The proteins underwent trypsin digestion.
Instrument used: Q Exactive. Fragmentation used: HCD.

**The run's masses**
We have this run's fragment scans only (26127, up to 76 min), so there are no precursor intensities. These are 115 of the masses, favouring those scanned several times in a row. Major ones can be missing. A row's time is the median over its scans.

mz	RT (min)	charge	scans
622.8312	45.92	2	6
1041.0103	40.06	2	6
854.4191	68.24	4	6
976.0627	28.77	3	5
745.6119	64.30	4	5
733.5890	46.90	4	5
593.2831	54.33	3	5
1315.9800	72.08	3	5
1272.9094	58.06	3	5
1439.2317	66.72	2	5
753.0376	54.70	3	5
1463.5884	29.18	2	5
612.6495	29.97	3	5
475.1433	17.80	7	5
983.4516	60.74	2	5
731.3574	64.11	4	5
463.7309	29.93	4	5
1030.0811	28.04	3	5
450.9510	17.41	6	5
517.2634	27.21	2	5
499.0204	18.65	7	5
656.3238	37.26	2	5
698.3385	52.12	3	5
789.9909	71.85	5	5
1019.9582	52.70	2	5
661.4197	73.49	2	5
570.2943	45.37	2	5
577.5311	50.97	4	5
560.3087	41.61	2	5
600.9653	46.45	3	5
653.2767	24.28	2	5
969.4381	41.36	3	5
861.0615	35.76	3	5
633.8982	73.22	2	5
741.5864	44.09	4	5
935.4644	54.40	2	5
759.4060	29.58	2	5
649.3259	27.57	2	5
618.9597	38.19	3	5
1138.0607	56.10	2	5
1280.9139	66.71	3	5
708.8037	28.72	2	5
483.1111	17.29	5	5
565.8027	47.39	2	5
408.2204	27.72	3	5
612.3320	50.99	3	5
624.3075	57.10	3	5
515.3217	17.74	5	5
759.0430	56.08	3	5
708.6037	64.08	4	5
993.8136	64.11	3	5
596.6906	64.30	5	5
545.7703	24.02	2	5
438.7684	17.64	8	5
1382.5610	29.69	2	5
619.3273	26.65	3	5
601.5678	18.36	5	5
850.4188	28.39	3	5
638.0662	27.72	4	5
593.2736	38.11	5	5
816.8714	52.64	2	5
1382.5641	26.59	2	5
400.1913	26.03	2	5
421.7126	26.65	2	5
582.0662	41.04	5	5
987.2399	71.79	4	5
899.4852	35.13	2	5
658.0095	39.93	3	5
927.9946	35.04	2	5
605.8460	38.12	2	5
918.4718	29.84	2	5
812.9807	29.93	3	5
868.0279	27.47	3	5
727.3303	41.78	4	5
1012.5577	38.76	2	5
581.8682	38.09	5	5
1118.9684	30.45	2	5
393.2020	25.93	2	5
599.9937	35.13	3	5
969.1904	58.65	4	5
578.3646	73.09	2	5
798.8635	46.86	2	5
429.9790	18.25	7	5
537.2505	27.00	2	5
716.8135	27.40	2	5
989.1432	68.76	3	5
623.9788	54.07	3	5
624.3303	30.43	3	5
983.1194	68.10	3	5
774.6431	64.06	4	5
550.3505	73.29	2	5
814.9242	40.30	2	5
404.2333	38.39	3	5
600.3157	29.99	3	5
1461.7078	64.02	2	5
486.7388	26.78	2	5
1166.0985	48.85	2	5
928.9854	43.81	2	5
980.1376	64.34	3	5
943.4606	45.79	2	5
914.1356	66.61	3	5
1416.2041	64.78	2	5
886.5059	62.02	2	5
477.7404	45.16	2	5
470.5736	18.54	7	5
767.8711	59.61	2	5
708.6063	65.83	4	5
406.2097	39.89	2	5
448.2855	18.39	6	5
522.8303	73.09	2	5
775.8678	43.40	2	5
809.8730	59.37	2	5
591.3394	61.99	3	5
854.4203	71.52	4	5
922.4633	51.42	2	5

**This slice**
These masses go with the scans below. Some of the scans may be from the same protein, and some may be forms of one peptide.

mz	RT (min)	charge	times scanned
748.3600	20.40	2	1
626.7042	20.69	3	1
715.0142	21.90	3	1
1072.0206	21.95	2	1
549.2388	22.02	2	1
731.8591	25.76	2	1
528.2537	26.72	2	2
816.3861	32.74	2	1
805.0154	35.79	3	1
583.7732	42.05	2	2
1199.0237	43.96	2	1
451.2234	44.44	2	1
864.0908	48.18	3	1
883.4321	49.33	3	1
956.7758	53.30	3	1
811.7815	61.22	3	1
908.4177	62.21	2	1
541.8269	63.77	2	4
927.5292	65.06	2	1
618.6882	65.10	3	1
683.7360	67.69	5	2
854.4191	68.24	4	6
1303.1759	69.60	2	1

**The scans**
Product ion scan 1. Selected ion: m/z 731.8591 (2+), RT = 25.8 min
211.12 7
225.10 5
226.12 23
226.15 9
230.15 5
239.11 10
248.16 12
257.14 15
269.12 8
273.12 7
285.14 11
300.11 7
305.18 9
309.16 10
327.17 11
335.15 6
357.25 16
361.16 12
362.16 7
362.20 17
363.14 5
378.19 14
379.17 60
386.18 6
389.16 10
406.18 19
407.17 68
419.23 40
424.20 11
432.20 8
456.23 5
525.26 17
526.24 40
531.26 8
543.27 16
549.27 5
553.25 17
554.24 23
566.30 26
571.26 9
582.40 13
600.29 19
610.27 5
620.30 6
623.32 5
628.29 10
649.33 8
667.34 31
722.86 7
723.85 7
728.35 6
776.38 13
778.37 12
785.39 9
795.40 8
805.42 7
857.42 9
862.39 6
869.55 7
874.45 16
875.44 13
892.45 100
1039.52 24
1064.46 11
Best match: QGTHFPQTFGGGTK, 0.99
What each peak is: 211.12 = internal TH-CO | 226.12 = internal PQ | 230.15 = y2-H2O | 239.11 = internal TH | 248.16 = y2 | 257.14 = internal HF-CO | 269.12 = b3-H2O | 273.12 = internal GGGT | 285.14 = internal HF | 305.18 = y3 | 309.16 = internal PQT-H2O | 327.17 = internal PQT | 362.20 = y4 | 386.18 = internal THF | 406.18 = b4-H2O | 407.17 = b4-NH3 | 419.23 = y5 | 424.20 = b4 | 531.26 = internal PQTFG | 543.27 = a5 | 553.25 = b5-H2O | 554.24 = b5-NH3 | 566.30 = y6 | 571.26 = b5 | 649.33 = y7-H2O | 667.34 = y7 | 722.86 = prec-H2O 2+ | 795.40 = y8 | 874.45 = y9-H2O | 875.44 = y9-NH3 | 892.45 = y9 | 1039.52 = y10

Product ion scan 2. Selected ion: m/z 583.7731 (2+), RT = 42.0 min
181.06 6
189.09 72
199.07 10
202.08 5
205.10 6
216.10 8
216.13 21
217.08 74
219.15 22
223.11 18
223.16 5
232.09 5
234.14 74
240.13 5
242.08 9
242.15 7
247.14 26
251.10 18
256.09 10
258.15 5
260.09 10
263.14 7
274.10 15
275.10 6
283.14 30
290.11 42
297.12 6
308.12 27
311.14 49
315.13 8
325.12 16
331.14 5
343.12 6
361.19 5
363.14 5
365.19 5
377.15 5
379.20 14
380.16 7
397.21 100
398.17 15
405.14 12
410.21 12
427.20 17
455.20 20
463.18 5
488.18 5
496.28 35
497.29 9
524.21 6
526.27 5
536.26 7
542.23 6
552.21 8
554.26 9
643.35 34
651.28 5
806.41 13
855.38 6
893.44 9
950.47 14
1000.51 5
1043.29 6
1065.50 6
Best match: ESGSPAQEFSK, 0.90
What each peak is: 189.09 = a2 | 199.07 = b2-H2O | 216.13 = y2-H2O | 217.08 = b2 | 232.09 = internal SGS | 234.14 = y2 | 256.09 = b3-H2O | 274.10 = b3 | 343.12 = b4-H2O | 806.41 = y7 | 893.44 = y8 | 950.47 = y9

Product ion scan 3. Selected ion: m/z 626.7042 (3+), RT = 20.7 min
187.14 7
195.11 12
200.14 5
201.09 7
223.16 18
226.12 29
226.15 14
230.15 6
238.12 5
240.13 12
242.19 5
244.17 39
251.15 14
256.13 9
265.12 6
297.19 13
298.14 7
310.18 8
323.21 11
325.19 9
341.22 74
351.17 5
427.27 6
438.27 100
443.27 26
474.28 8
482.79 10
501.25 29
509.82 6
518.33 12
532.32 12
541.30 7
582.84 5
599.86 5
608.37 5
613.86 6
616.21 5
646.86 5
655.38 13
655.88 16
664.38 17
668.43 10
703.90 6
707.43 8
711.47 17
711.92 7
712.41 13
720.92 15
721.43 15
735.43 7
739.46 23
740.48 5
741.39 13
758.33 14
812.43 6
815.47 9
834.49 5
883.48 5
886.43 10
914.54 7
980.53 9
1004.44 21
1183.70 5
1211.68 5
Best match: TKGRPKAPQVYTIPPPK, 0.99
What each peak is: 195.11 = internal PP | 200.14 = internal KA | 226.12 = internal PQ | 226.15 = y2-H2O | 230.15 = b2 | 244.17 = y2 | 265.12 = internal YT | 297.19 = internal PKA | 323.21 = y3-H2O | 325.19 = internal PQV | 341.22 = y3 | 438.27 = y4 | 443.27 = b4 | 474.28 = b9-NH3 2+ | 482.79 = b9 2+ | 532.32 = b10 2+ | 613.86 = b11 2+ | 655.38 = b12-H2O 2+ | 655.88 = b12-NH3 2+ | 664.38 = b12 2+ | 668.43 = b6 | 711.47 = a7 | 711.92 = b13-H2O 2+ | 712.41 = b13-NH3 2+ | 720.92 = b13 2+ | 739.46 = b7 | 815.47 = y7 | 914.54 = y8

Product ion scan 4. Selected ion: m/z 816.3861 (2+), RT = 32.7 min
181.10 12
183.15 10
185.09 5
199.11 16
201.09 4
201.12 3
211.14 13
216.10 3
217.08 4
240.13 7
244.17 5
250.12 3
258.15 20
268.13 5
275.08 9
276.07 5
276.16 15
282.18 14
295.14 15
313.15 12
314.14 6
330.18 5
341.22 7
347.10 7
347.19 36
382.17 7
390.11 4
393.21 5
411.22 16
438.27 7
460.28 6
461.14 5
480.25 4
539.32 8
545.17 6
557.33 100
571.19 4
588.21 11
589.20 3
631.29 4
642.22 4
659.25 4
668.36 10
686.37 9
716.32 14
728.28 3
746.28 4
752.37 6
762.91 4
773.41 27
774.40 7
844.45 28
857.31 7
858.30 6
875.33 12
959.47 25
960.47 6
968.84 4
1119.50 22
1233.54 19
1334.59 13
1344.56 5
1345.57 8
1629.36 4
Best match: LSPTNC(cam)DASEPLAEK, 0.99
What each peak is: 181.10 = internal PT-H2O | 183.15 = internal PL-CO | 185.09 = internal SP | 199.11 = internal PT | 201.09 = internal AE | 201.12 = b2 | 211.14 = internal PL | 216.10 = internal TN | 217.08 = internal SE | 258.15 = y2-H2O | 275.08 = internal NC(cam) | 276.07 = internal C(cam)D | 276.16 = y2 | 282.18 = internal PLA | 295.14 = internal PTN-H2O | 313.15 = internal PTN | 314.14 = internal SEP | 347.10 = internal C(cam)DA | 347.19 = y3 | 390.11 = internal NC(cam)D | 411.22 = internal EPLA | 460.28 = y4 | 461.14 = internal NC(cam)DA | 539.32 = y5-H2O | 557.33 = y5 | 588.21 = internal PTNC(cam)D | 659.25 = internal PTNC(cam)DA | 668.36 = y6-H2O | 686.37 = y6 | 716.32 = y13 2+ | 773.41 = y7 | 844.45 = y8 | 959.47 = y9 | 1119.50 = y10 | 1233.54 = y11 | 1334.59 = y12

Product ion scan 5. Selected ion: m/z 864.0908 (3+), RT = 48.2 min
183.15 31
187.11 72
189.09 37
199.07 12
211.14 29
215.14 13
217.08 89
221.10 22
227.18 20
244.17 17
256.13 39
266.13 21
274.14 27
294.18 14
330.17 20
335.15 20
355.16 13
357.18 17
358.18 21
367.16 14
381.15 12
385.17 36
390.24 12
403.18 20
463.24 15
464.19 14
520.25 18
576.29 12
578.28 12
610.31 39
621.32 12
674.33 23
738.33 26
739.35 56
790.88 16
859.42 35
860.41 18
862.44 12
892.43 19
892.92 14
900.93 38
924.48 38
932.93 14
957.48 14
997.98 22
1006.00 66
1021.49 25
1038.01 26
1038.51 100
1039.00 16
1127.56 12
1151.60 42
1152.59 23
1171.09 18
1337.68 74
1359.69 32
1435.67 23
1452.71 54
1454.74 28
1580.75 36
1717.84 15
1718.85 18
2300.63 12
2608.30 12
Best match: SVSELPIM(ox)HQDWLNGKEFKC(cam)R, 0.99
What each peak is: 183.15 = internal LP-CO | 187.11 = b2 | 189.09 = internal SE-CO | 199.07 = internal SE-H2O | 211.14 = internal LP | 217.08 = internal SE | 256.13 = b3-H2O | 266.13 = internal HQ | 274.14 = b3 | 330.17 = internal SEL | 335.15 = y2 | 358.18 = internal PIM(ox) | 381.15 = internal HQD | 385.17 = b4-H2O | 403.18 = b4 | 463.24 = y3 | 576.29 = y9 2+ | 610.31 = y4 | 738.33 = internal PIM(ox)HQD | 739.35 = y5 | 790.88 = y12 2+ | 859.42 = y13 2+ | 900.93 = y14-CH4SO 2+ | 924.48 = y7 | 932.93 = y14 2+ | 1006.00 = y16-CH4SO 2+ | 1021.49 = y8-NH3 | 1038.01 = y16 2+ | 1038.51 = y8 | 1151.60 = y9 | 1337.68 = y10 | 1435.67 = y11-NH3 | 1452.71 = y11 | 1580.75 = y12 | 1717.84 = y13 | 1718.85 = y13 iso1

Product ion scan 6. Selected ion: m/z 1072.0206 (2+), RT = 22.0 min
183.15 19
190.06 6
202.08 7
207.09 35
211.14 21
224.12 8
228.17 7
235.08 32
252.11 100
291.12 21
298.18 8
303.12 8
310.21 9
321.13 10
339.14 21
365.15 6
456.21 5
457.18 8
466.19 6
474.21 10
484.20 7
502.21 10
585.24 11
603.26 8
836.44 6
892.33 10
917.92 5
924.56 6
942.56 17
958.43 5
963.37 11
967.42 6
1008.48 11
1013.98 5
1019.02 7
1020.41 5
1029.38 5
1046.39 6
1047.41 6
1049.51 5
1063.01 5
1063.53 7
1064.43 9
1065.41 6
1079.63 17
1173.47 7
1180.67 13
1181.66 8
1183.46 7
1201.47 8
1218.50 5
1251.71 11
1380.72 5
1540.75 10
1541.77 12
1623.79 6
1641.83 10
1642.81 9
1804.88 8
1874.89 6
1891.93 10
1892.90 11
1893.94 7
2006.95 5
Best match: no peptide assigned

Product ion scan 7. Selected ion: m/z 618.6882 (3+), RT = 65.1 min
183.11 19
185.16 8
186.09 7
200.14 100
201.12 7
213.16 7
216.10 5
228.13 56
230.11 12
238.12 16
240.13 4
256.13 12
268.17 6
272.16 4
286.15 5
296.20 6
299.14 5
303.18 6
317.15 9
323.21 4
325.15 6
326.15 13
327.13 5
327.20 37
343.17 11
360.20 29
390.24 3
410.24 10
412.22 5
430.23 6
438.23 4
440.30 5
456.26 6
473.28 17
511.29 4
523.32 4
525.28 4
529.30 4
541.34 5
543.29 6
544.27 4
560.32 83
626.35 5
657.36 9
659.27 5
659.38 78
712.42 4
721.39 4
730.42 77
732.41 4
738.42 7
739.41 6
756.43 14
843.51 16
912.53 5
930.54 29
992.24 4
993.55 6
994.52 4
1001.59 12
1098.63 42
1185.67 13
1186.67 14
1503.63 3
Best match: NIVLTQSPASLAVSLGQR, 0.99
What each peak is: 183.11 = internal SL-H2O | 185.16 = internal IV-CO | 186.09 = internal GQ | 200.14 = a2 | 201.12 = internal SL | 213.16 = internal IV | 216.10 = internal QS | 228.13 = b2 | 230.11 = internal TQ | 238.12 = internal SPA-H2O | 256.13 = internal SPA | 272.16 = internal ASL | 286.15 = y2-NH3 | 299.14 = internal TQS-H2O | 303.18 = y2 | 317.15 = internal TQS | 327.20 = b3 | 343.17 = y3-NH3 | 360.20 = y3 | 430.23 = internal LTQS | 456.26 = y4-NH3 | 473.28 = y4 | 523.32 = b5-H2O | 541.34 = b5 | 543.29 = y5-NH3 | 560.32 = y5 | 657.36 = y13 2+ | 659.38 = y6 | 730.42 = y7 | 738.42 = b7-H2O | 739.41 = b7-NH3 | 756.43 = b7 | 843.51 = y8 | 912.53 = y9-H2O | 930.54 = y9 | 993.55 = b10-H2O | 994.52 = b10-NH3 | 1001.59 = y10 | 1098.63 = y11 | 1185.67 = y12 | 1186.67 = y12 iso1

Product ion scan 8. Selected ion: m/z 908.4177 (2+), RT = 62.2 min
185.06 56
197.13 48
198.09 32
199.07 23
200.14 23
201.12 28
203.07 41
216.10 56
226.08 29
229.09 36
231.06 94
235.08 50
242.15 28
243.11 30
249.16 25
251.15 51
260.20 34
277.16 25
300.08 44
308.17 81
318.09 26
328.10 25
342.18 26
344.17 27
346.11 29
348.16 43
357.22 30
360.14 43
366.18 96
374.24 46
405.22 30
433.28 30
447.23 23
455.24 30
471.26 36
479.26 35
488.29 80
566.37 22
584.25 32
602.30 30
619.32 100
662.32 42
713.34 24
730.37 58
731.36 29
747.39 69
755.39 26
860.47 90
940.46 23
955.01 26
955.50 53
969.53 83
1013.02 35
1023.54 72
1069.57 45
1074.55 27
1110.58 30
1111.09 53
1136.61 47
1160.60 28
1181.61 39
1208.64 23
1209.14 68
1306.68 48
Best match: DDSQSM(ox)LYLQMNNLK, 0.99
What each peak is: 203.07 = a2 | 231.06 = b2 | 260.20 = y2 | 300.08 = b3-H2O | 318.09 = b3 | 342.18 = internal NNL | 348.16 = internal SM(ox)L | 357.22 = y3-NH3 | 360.14 = internal MNN | 374.24 = y3 | 405.22 = internal YLQ | 471.26 = y4-NH3 | 488.29 = y4 | 602.30 = y5-NH3 | 619.32 = y5 | 747.39 = y6 | 860.47 = y7 | 1023.54 = y8 | 1136.61 = y9 | 1306.68 = y11-CH4SO

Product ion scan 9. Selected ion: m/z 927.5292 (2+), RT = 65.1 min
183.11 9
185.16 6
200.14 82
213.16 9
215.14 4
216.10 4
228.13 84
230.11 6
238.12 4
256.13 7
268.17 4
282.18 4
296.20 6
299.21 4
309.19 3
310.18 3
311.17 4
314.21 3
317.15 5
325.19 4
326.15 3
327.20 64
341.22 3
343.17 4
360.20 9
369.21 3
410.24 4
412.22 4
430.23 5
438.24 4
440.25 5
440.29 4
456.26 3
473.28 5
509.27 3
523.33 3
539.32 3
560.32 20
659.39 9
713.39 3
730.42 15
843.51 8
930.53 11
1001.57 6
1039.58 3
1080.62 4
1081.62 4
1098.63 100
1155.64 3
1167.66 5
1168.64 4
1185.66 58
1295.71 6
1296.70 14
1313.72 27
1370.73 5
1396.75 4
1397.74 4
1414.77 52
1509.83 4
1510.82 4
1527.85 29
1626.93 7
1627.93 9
The same neutral mass as scan 7, in a different charge state and at about the same time. The peaks in common include that scan's y5, y6, y7, y8, y9, y10, y11 and y12.
Best match: NIVLTQSPASLAVSLGQR, 0.99
What each peak is: 185.16 = internal IV-CO | 200.14 = a2 | 213.16 = internal IV | 215.14 = internal LT | 216.10 = internal QS | 228.13 = b2 | 230.11 = internal TQ | 238.12 = internal SPA-H2O | 256.13 = internal SPA | 296.20 = internal VLT-H2O | 299.21 = a3 | 309.19 = b3-H2O | 310.18 = b3-NH3 | 314.21 = internal VLT | 317.15 = internal TQS | 327.20 = b3 | 343.17 = y3-NH3 | 360.20 = y3 | 369.21 = internal PASL | 430.23 = internal LTQS | 440.25 = internal PASLA | 456.26 = y4-NH3 | 473.28 = y4 | 523.33 = b5-H2O | 539.32 = internal PASLAV | 560.32 = y5 | 659.39 = y6 | 713.39 = y7-NH3 | 730.42 = y7 | 843.51 = y8 | 930.53 = y9 | 1001.57 = y10 | 1080.62 = y11-H2O | 1081.62 = y11-H2O iso1 | 1098.63 = y11 | 1167.66 = y12-H2O | 1168.64 = y12-NH3 | 1185.66 = y12 | 1295.71 = y13-H2O | 1296.70 = y13-NH3 | 1313.72 = y13 | 1396.75 = y14-H2O | 1397.74 = y14-NH3 | 1414.77 = y14 | 1509.83 = y15-H2O | 1510.82 = y15-NH3 | 1527.85 = y15 | 1626.93 = y16 | 1627.93 = y16 iso1

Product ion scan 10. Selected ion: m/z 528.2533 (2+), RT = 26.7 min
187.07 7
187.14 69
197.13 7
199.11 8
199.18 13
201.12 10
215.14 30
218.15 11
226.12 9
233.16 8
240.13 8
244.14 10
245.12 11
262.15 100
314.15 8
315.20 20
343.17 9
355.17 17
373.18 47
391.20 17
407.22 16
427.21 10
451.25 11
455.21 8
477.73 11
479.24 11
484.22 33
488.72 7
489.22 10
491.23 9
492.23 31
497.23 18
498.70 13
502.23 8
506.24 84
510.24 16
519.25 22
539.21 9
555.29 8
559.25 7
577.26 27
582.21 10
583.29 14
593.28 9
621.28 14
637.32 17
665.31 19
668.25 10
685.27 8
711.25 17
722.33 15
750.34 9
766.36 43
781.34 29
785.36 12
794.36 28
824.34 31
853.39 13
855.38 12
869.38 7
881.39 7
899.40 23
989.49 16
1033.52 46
Best match: LSSFEETSR, 0.95
What each peak is: 201.12 = b2 | 244.14 = y2-H2O | 245.12 = y2-NH3 | 262.15 = y2 | 492.23 = y4 | 519.25 = prec-H2O 2+ | 621.28 = y5 | 750.34 = y6-H2O | 766.36 = a7 | 794.36 = b7 | 853.39 = a8 | 855.38 = y7 | 881.39 = b8

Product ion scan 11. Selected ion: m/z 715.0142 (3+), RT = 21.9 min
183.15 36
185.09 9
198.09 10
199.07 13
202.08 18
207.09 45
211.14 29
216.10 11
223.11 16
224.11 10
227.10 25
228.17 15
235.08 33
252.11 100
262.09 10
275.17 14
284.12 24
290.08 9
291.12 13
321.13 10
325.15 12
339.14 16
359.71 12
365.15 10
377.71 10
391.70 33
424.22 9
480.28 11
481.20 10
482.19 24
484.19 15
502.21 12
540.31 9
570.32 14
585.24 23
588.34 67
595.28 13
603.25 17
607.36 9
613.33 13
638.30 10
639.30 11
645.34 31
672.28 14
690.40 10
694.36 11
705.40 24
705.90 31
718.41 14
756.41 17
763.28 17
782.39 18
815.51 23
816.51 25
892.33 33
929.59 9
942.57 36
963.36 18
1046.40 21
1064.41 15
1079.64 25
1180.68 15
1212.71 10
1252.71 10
Best match: HNSYTC(cam)EATHKTST(-h2o)SPIVK, 0.15; else HNSYTC(cam)EATHKT(-h2o)STSPIVK, 0.15; else HNSYTC(cam)EATHKTSTS(-h2o)PIVK, 0.10; else HNSYTC(cam)EATHKTS(-h2o)TSPIVK, 0.05
What each peak is (top candidate): 224.11 = a2 | 228.17 = y2-H2O | 235.08 = b2-NH3 | 252.11 = b2 | 321.13 = b3-H2O | 339.14 = b3 | 365.15 = internal NSY | 482.19 = b8 2+ | 484.19 = b4-H2O | 502.21 = b4 | 540.31 = y10 2+ | 585.24 = b5-H2O | 603.25 = b5 | 763.28 = b6 | 892.33 = b7 | 942.57 = y9 | 963.36 = b8 | 1046.40 = b9-H2O | 1064.41 = b9 | 1079.64 = y10 | 1180.68 = y11

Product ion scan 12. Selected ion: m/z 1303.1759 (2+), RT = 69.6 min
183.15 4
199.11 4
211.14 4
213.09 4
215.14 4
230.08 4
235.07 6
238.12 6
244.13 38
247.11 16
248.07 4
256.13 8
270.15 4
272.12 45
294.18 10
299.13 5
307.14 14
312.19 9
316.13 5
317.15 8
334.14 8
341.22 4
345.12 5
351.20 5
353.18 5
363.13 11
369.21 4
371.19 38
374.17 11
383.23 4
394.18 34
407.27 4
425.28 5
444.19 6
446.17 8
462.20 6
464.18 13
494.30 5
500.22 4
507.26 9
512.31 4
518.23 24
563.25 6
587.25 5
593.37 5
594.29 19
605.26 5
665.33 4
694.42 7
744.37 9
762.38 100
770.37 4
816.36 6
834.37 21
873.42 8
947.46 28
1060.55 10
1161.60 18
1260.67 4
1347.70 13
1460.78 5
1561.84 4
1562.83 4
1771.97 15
Best match: (cam)-QGFQNTTIEQIASQAGVSPPTVFK, 0.25
What each peak is: 294.18 = y2 | 494.30 = y4 | 518.23 = b4 | 816.36 = b7-H2O | 834.37 = b7 | 947.46 = b8 | 1771.97 = y17

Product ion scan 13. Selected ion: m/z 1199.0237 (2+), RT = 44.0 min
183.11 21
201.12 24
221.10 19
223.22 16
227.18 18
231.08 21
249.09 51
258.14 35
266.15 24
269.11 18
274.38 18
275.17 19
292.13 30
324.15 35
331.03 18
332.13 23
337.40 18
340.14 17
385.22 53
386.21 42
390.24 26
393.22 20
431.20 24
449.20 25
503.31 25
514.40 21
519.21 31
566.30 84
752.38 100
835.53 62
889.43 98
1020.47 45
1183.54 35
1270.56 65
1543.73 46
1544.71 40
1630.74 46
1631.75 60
Best match: VTM(ox)TC(cam)SASSSVSYMHWYQQK, 0.99
What each peak is: 183.11 = b2-H2O | 201.12 = b2 | 221.10 = internal TM(ox)-CO | 231.08 = internal TM(ox)-H2O | 249.09 = internal TM(ox) | 258.14 = y2-NH3 | 269.11 = internal MH | 275.17 = y2 | 292.13 = internal YQ | 324.15 = internal HW | 385.22 = y3-H2O | 386.21 = y3-NH3 | 431.20 = b4-H2O | 449.20 = b4 | 519.21 = internal SYMH | 566.30 = y4 | 752.38 = y5 | 889.43 = y6 | 1020.47 = y7 | 1183.54 = y8 | 1270.56 = y9 | 1543.73 = y12 | 1630.74 = y13 | 1631.75 = y13 iso1

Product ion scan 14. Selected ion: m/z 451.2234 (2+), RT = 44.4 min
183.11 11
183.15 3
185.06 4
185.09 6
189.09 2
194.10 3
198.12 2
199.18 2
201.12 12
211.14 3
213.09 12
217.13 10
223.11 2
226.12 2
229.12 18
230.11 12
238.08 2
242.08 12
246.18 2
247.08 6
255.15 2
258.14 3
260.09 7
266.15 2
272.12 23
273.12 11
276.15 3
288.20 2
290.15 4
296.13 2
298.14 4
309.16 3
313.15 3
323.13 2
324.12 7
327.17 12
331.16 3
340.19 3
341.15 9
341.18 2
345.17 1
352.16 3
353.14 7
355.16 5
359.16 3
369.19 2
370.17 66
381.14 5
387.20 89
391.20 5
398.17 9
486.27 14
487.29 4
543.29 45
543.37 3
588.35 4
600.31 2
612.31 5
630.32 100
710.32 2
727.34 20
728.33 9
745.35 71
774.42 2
Best match: (carb)-LDSGVPDR, 0.90
What each peak is: 185.09 = internal PD-CO | 213.09 = internal PD | 242.08 = internal DSG-H2O | 260.09 = internal DSG | 272.12 = b2 | 273.12 = y2-NH3 | 290.15 = y2 | 331.16 = a3 | 341.15 = b3-H2O | 341.18 = internal SGVP | 359.16 = b3 | 369.19 = y3-H2O | 370.17 = y3-NH3 | 387.20 = y3 | 398.17 = b4-H2O | 486.27 = y4 | 543.29 = y5 | 630.32 = y6 | 745.35 = y7

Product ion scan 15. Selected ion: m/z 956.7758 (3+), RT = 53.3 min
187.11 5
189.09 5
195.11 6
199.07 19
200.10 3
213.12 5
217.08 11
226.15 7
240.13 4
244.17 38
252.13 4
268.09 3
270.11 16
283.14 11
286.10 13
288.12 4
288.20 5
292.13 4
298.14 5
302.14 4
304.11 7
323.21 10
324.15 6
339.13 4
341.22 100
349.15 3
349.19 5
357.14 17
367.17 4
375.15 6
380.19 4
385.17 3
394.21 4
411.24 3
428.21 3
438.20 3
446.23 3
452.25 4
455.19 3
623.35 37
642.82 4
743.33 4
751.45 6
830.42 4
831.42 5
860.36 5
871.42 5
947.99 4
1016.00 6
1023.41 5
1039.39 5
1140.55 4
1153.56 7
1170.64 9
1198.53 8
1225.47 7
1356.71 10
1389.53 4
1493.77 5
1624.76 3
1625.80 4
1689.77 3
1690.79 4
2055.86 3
Best match: ASESVDSYGNSFMHWYQQKPGQPPK, 0.90
What each peak is: 187.11 = internal SV | 189.09 = internal SE-CO | 195.11 = internal PP | 199.07 = internal SE-H2O | 217.08 = internal SE | 226.15 = y2-H2O | 244.17 = y2 | 270.11 = b3-H2O | 283.14 = internal PGQ | 286.10 = internal SES-H2O | 288.12 = b3 | 292.13 = internal YQ | 302.14 = internal SVD | 304.11 = internal SES | 323.21 = y3-H2O | 324.15 = internal HW | 341.22 = y3 | 349.15 = internal NSF | 357.14 = b4-H2O | 375.15 = b4 | 380.19 = internal PGQP | 411.24 = internal QKPG | 452.25 = y4-NH3 | 455.19 = internal MHW | 623.35 = y6 | 751.45 = y7 | 1140.55 = y19 2+ | 1170.64 = y10 | 1356.71 = y11 | 1493.77 = y12

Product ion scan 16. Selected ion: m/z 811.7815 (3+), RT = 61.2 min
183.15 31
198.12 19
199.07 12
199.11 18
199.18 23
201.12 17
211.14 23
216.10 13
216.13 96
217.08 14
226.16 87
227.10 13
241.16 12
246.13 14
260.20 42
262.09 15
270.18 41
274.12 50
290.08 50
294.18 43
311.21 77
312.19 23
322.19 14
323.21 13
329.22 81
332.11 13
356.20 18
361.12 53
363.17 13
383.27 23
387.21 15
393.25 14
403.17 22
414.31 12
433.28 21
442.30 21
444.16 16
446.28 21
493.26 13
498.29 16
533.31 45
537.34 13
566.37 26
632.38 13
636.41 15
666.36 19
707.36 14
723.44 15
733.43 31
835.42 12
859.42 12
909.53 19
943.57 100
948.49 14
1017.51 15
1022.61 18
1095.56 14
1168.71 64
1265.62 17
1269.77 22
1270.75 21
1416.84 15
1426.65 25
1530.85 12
Best match: SKLIC(cam)EATNFTPKPITVSWLK, 0.99
What each peak is: 183.15 = internal PI-CO | 198.12 = b2-H2O | 199.11 = b2-NH3 | 201.12 = internal TV | 211.14 = internal PI | 216.10 = internal TN | 216.13 = b2 | 226.16 = internal PK | 246.13 = internal SW-CO | 260.20 = y2 | 262.09 = internal C(cam)E-CO | 274.12 = internal SW | 290.08 = internal C(cam)E | 311.21 = b3-H2O | 312.19 = b3-NH3 | 323.21 = internal PKP | 329.22 = b3 | 361.12 = internal C(cam)EA | 363.17 = internal TNF | 387.21 = internal LIC(cam) | 403.17 = internal IC(cam)E | 414.31 = a4 | 442.30 = b4 | 446.28 = y3 | 498.29 = internal PITVS | 533.31 = y4 | 537.34 = internal PKPIT | 632.38 = y5 | 636.41 = internal PKPITV | 733.43 = y6 | 943.57 = y8 | 1017.51 = b9 | 1168.71 = y10 | 1265.62 = b11 | 1269.77 = y11 | 1416.84 = y12 | 1530.85 = y13

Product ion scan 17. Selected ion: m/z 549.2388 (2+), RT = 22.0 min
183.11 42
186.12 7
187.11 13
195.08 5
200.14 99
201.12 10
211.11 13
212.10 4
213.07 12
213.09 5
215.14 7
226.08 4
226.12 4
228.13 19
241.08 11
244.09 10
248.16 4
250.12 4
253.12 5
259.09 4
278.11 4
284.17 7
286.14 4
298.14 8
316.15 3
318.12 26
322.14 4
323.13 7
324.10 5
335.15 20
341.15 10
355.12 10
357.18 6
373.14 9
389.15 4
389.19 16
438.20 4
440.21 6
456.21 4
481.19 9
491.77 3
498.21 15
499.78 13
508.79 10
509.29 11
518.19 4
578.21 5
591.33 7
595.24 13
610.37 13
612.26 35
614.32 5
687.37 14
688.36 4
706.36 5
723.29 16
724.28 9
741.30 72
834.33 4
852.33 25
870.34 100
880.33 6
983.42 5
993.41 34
Best match: NLEENYC(cam)R, 0.99
What each peak is: 200.14 = a2 | 211.11 = b2-NH3 | 226.08 = internal EN-H2O | 228.13 = b2 | 241.08 = internal EE-H2O | 244.09 = internal EN | 250.12 = internal NY-CO | 259.09 = internal EE | 278.11 = internal NY | 318.12 = y2-NH3 | 324.10 = internal YC(cam) | 335.15 = y2 | 357.18 = b3 | 373.14 = internal EEN | 481.19 = y3-NH3 | 498.21 = y3 | 612.26 = y4 | 723.29 = y5-H2O | 741.30 = y5 | 852.33 = y6-H2O | 870.34 = y6 | 983.42 = y7

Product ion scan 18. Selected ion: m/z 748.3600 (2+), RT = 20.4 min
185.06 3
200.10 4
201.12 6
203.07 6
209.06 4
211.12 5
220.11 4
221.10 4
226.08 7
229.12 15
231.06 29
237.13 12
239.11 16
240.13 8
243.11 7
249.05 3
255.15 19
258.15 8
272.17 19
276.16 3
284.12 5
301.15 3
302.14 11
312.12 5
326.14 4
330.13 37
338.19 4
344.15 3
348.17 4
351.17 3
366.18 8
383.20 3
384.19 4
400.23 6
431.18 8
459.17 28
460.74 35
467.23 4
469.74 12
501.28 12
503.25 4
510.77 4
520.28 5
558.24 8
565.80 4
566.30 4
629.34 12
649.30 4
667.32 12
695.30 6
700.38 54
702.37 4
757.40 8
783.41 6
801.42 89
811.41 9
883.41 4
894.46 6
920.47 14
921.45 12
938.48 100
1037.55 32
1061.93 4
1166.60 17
Best match: DDVEVHTAQTQPR, 0.99
What each peak is: 200.10 = internal AQ | 201.12 = internal VE-CO | 203.07 = a2 | 211.12 = internal HT-CO | 221.10 = internal HT-H2O | 229.12 = internal VE | 231.06 = b2 | 237.13 = internal VH | 239.11 = internal HT | 255.15 = y2-NH3 | 272.17 = y2 | 301.15 = internal TAQ | 302.14 = a3 | 312.12 = b3-H2O | 330.13 = b3 | 338.19 = internal VHT | 348.17 = internal EVH-H2O | 366.18 = internal EVH | 383.20 = y3-NH3 | 400.23 = y3 | 431.18 = a4 | 459.17 = b4 | 460.74 = y8-H2O 2+ | 467.23 = internal EVHT | 469.74 = y8 2+ | 501.28 = y4 | 558.24 = b5 | 629.34 = y5 | 695.30 = b6 | 700.38 = y6 | 783.41 = y7-H2O | 801.42 = y7 | 920.47 = y8-H2O | 921.45 = y8-NH3 | 938.48 = y8 | 1037.55 = y9 | 1166.60 = y10

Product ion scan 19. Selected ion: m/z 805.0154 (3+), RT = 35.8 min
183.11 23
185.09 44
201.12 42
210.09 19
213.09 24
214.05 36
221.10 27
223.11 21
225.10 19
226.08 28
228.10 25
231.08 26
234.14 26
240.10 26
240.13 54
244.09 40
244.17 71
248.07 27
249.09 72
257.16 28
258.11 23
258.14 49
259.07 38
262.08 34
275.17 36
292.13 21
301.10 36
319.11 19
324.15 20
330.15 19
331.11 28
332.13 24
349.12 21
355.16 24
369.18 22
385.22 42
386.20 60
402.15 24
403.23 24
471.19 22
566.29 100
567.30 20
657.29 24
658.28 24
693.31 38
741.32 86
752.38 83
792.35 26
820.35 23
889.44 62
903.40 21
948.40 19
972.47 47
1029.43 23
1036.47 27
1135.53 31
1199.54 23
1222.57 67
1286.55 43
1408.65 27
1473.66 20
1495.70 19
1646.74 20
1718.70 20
Compared with scan 13, this peptide measures about 15.99 Da heavier. Recurring here: that scan's b2, y2, y4, y5 and y6. Shifted by that mass: scan 13's y7 to 1036.47, y8 to 1199.54, y9 to 1286.55, y13 to 1646.74.
Best match: VTM(ox)TC(cam)SASSSVSYM(ox)HWYQQK, 0.99
What each peak is: 183.11 = b2-H2O | 201.12 = b2 | 257.16 = y2-H2O | 258.14 = y2-NH3 | 275.17 = y2 | 301.10 = internal C(cam)SA-H2O | 319.11 = internal C(cam)SA | 330.15 = b3-H2O | 331.11 = internal TC(cam)S-H2O | 349.12 = internal TC(cam)S | 385.22 = y3-H2O | 386.20 = y3-NH3 | 403.23 = y3 | 566.29 = y4 | 693.31 = y10 2+ | 752.38 = y5 | 889.44 = y6 | 972.47 = y7-CH4SO | 1036.47 = y7 | 1135.53 = y8-CH4SO | 1199.54 = y8 | 1222.57 = y9-CH4SO | 1286.55 = y9 | 1495.70 = y12-CH4SO | 1646.74 = y13

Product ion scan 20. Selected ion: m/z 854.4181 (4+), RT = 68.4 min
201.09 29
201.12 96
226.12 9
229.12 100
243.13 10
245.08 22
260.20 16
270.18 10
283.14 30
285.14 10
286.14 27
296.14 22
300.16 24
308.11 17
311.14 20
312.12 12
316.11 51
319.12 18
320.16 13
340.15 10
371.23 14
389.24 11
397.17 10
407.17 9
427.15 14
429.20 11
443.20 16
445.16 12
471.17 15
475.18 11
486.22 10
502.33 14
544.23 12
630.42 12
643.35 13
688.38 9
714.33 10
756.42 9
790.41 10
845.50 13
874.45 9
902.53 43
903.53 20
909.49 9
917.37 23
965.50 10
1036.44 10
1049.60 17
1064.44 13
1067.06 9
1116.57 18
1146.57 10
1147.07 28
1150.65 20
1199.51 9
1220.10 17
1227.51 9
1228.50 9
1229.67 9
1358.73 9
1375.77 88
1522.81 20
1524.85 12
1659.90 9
Best match: VEAEDLGVYYC(cam)FQGSHFPYTFGGGTKLEIK as its M+2 isotope, 0.90
What each peak is: 201.12 = a2 | 229.12 = b2 | 260.20 = y2 | 270.18 = internal LGV | 286.14 = internal DLG | 300.16 = b3 | 316.11 = internal AED | 320.16 = internal GVY | 371.23 = y3-H2O | 389.24 = y3 | 429.20 = b4 | 445.16 = internal EAED | 471.17 = internal YC(cam)F | 502.33 = y4 | 544.23 = b5 | 630.42 = y5 | 714.33 = b7 | 845.50 = y8 | 902.53 = y9 | 1049.60 = y10 | 1150.65 = y11

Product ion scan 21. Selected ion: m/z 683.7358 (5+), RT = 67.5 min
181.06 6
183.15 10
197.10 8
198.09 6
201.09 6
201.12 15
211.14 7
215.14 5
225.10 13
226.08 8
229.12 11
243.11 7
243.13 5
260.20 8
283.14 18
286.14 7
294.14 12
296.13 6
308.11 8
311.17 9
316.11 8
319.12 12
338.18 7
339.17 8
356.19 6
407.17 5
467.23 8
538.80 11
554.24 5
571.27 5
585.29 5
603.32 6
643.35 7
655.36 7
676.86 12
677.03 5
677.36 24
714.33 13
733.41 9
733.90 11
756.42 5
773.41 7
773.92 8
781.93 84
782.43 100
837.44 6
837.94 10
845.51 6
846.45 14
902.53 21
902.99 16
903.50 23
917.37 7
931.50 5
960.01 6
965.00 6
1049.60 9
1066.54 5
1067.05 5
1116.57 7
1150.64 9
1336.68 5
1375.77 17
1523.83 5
Best match: VEAEDLGVYYC(cam)FQGSHFPYTFGGGTKLEIK as its M+2 isotope, 0.60
What each peak is: 201.12 = a2 | 229.12 = b2 | 260.20 = y2 | 714.33 = b7 | 845.51 = y8 | 902.53 = y9 | 1049.60 = y10 | 1150.64 = y11

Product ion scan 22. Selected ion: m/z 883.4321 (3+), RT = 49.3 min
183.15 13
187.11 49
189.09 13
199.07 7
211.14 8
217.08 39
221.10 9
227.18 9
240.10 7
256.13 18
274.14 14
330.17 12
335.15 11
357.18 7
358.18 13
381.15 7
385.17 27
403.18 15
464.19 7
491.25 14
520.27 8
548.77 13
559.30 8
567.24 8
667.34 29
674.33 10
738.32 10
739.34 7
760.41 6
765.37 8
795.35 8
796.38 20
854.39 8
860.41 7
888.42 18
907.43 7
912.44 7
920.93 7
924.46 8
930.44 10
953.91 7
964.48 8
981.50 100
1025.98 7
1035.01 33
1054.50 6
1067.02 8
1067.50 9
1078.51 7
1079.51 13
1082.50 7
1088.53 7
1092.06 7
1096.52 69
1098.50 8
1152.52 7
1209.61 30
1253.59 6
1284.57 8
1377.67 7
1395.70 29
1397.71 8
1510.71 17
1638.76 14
Against scan 5, the neutral mass is about 58.02 Da heavier. The peaks in common include that scan's b2, b3, b4, y2 and y5. Shifted by that mass: that scan's y8 to 1096.52, y9 to 1209.61, y10 to 1395.70, y11 to 1510.71, y12 to 1638.76.
Best match: SVSELPIM(ox)HQDWLNGK(cm)EFKC(cam)R, 0.60; else SVSELPIM(ox)HQDWLNGKEFK(cm)C(cam)R, 0.10
What each peak is (top candidate): 183.15 = internal LP-CO | 187.11 = b2 | 189.09 = internal SE-CO | 199.07 = internal SE-H2O | 211.14 = internal LP | 217.08 = internal SE | 256.13 = b3-H2O | 274.14 = b3 | 330.17 = internal SEL | 335.15 = y2 | 358.18 = internal PIM(ox) | 381.15 = internal HQD | 385.17 = b4-H2O | 403.18 = b4 | 548.77 = y8 2+ | 738.32 = internal PIM(ox)HQD | 739.34 = y5 | 888.42 = y13 2+ | 907.43 = y6-H2O | 964.48 = y7-H2O | 1035.01 = y16-CH4SO 2+ | 1067.02 = y16 2+ | 1078.51 = y8-H2O | 1079.51 = y8-NH3 | 1096.52 = y8 | 1209.61 = y9 | 1253.59 = b11 | 1377.67 = y10-H2O | 1395.70 = y10 | 1510.71 = y11 | 1638.76 = y12

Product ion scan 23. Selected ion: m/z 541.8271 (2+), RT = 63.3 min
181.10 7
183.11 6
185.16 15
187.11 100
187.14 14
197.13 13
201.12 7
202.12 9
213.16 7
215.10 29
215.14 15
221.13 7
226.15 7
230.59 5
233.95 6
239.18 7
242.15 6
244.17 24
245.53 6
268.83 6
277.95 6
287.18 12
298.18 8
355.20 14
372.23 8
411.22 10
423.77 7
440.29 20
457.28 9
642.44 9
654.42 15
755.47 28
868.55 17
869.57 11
Best match: DVLTITLT(-h2o)PK, 0.80; else DVLTIT(-h2o)LTPK, 0.05
What each peak is (top candidate): 181.10 = internal T(-h2o)P | 185.16 = internal VL-CO | 187.11 = a2 | 187.14 = internal LT-CO | 197.13 = internal LT(-h2o) | 213.16 = internal VL | 215.10 = b2 | 215.14 = internal LT | 226.15 = y2-H2O | 244.17 = y2 | 298.18 = internal TLT(-h2o) | 411.22 = b4-H2O | 440.29 = y4 | 654.42 = y6 | 755.47 = y7 | 868.55 = y8

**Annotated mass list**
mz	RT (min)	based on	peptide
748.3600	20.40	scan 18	DDVEVHTAQTQPR
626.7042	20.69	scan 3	TKGRPKAPQVYTIPPPK
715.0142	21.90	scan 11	HNSYTC(cam)EATHKTST(-h2o)SPIVK (only a guess)
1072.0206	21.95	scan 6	no label
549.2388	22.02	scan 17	NLEENYC(cam)R
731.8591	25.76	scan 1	QGTHFPQTFGGGTK
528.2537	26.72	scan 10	LSSFEETSR
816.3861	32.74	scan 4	LSPTNC(cam)DASEPLAEK
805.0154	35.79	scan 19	VTM(ox)TC(cam)SASSSVSYM(ox)HWYQQK
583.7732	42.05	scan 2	ESGSPAQEFSK
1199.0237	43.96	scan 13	VTM(ox)TC(cam)SASSSVSYMHWYQQK
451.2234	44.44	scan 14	(carb)-LDSGVPDR
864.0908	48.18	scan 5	SVSELPIM(ox)HQDWLNGKEFKC(cam)R
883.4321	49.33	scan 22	SVSELPIM(ox)HQDWLNGK(cm)EFKC(cam)R (uncertain)
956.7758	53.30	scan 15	ASESVDSYGNSFMHWYQQKPGQPPK
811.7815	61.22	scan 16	SKLIC(cam)EATNFTPKPITVSWLK
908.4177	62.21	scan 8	DDSQSM(ox)LYLQMNNLK
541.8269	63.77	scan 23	DVLTITLT(-h2o)PK (site uncertain)
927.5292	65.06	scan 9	NIVLTQSPASLAVSLGQR
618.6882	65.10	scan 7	NIVLTQSPASLAVSLGQR
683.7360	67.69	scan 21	VEAEDLGVYYC(cam)FQGSHFPYTFGGGTKLEIK as its M+2 isotope (uncertain)
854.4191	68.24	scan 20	VEAEDLGVYYC(cam)FQGSHFPYTFGGGTKLEIK as its M+2 isotope
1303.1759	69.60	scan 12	(cam)-QGFQNTTIEQIASQAGVSPPTVFK (only a guess)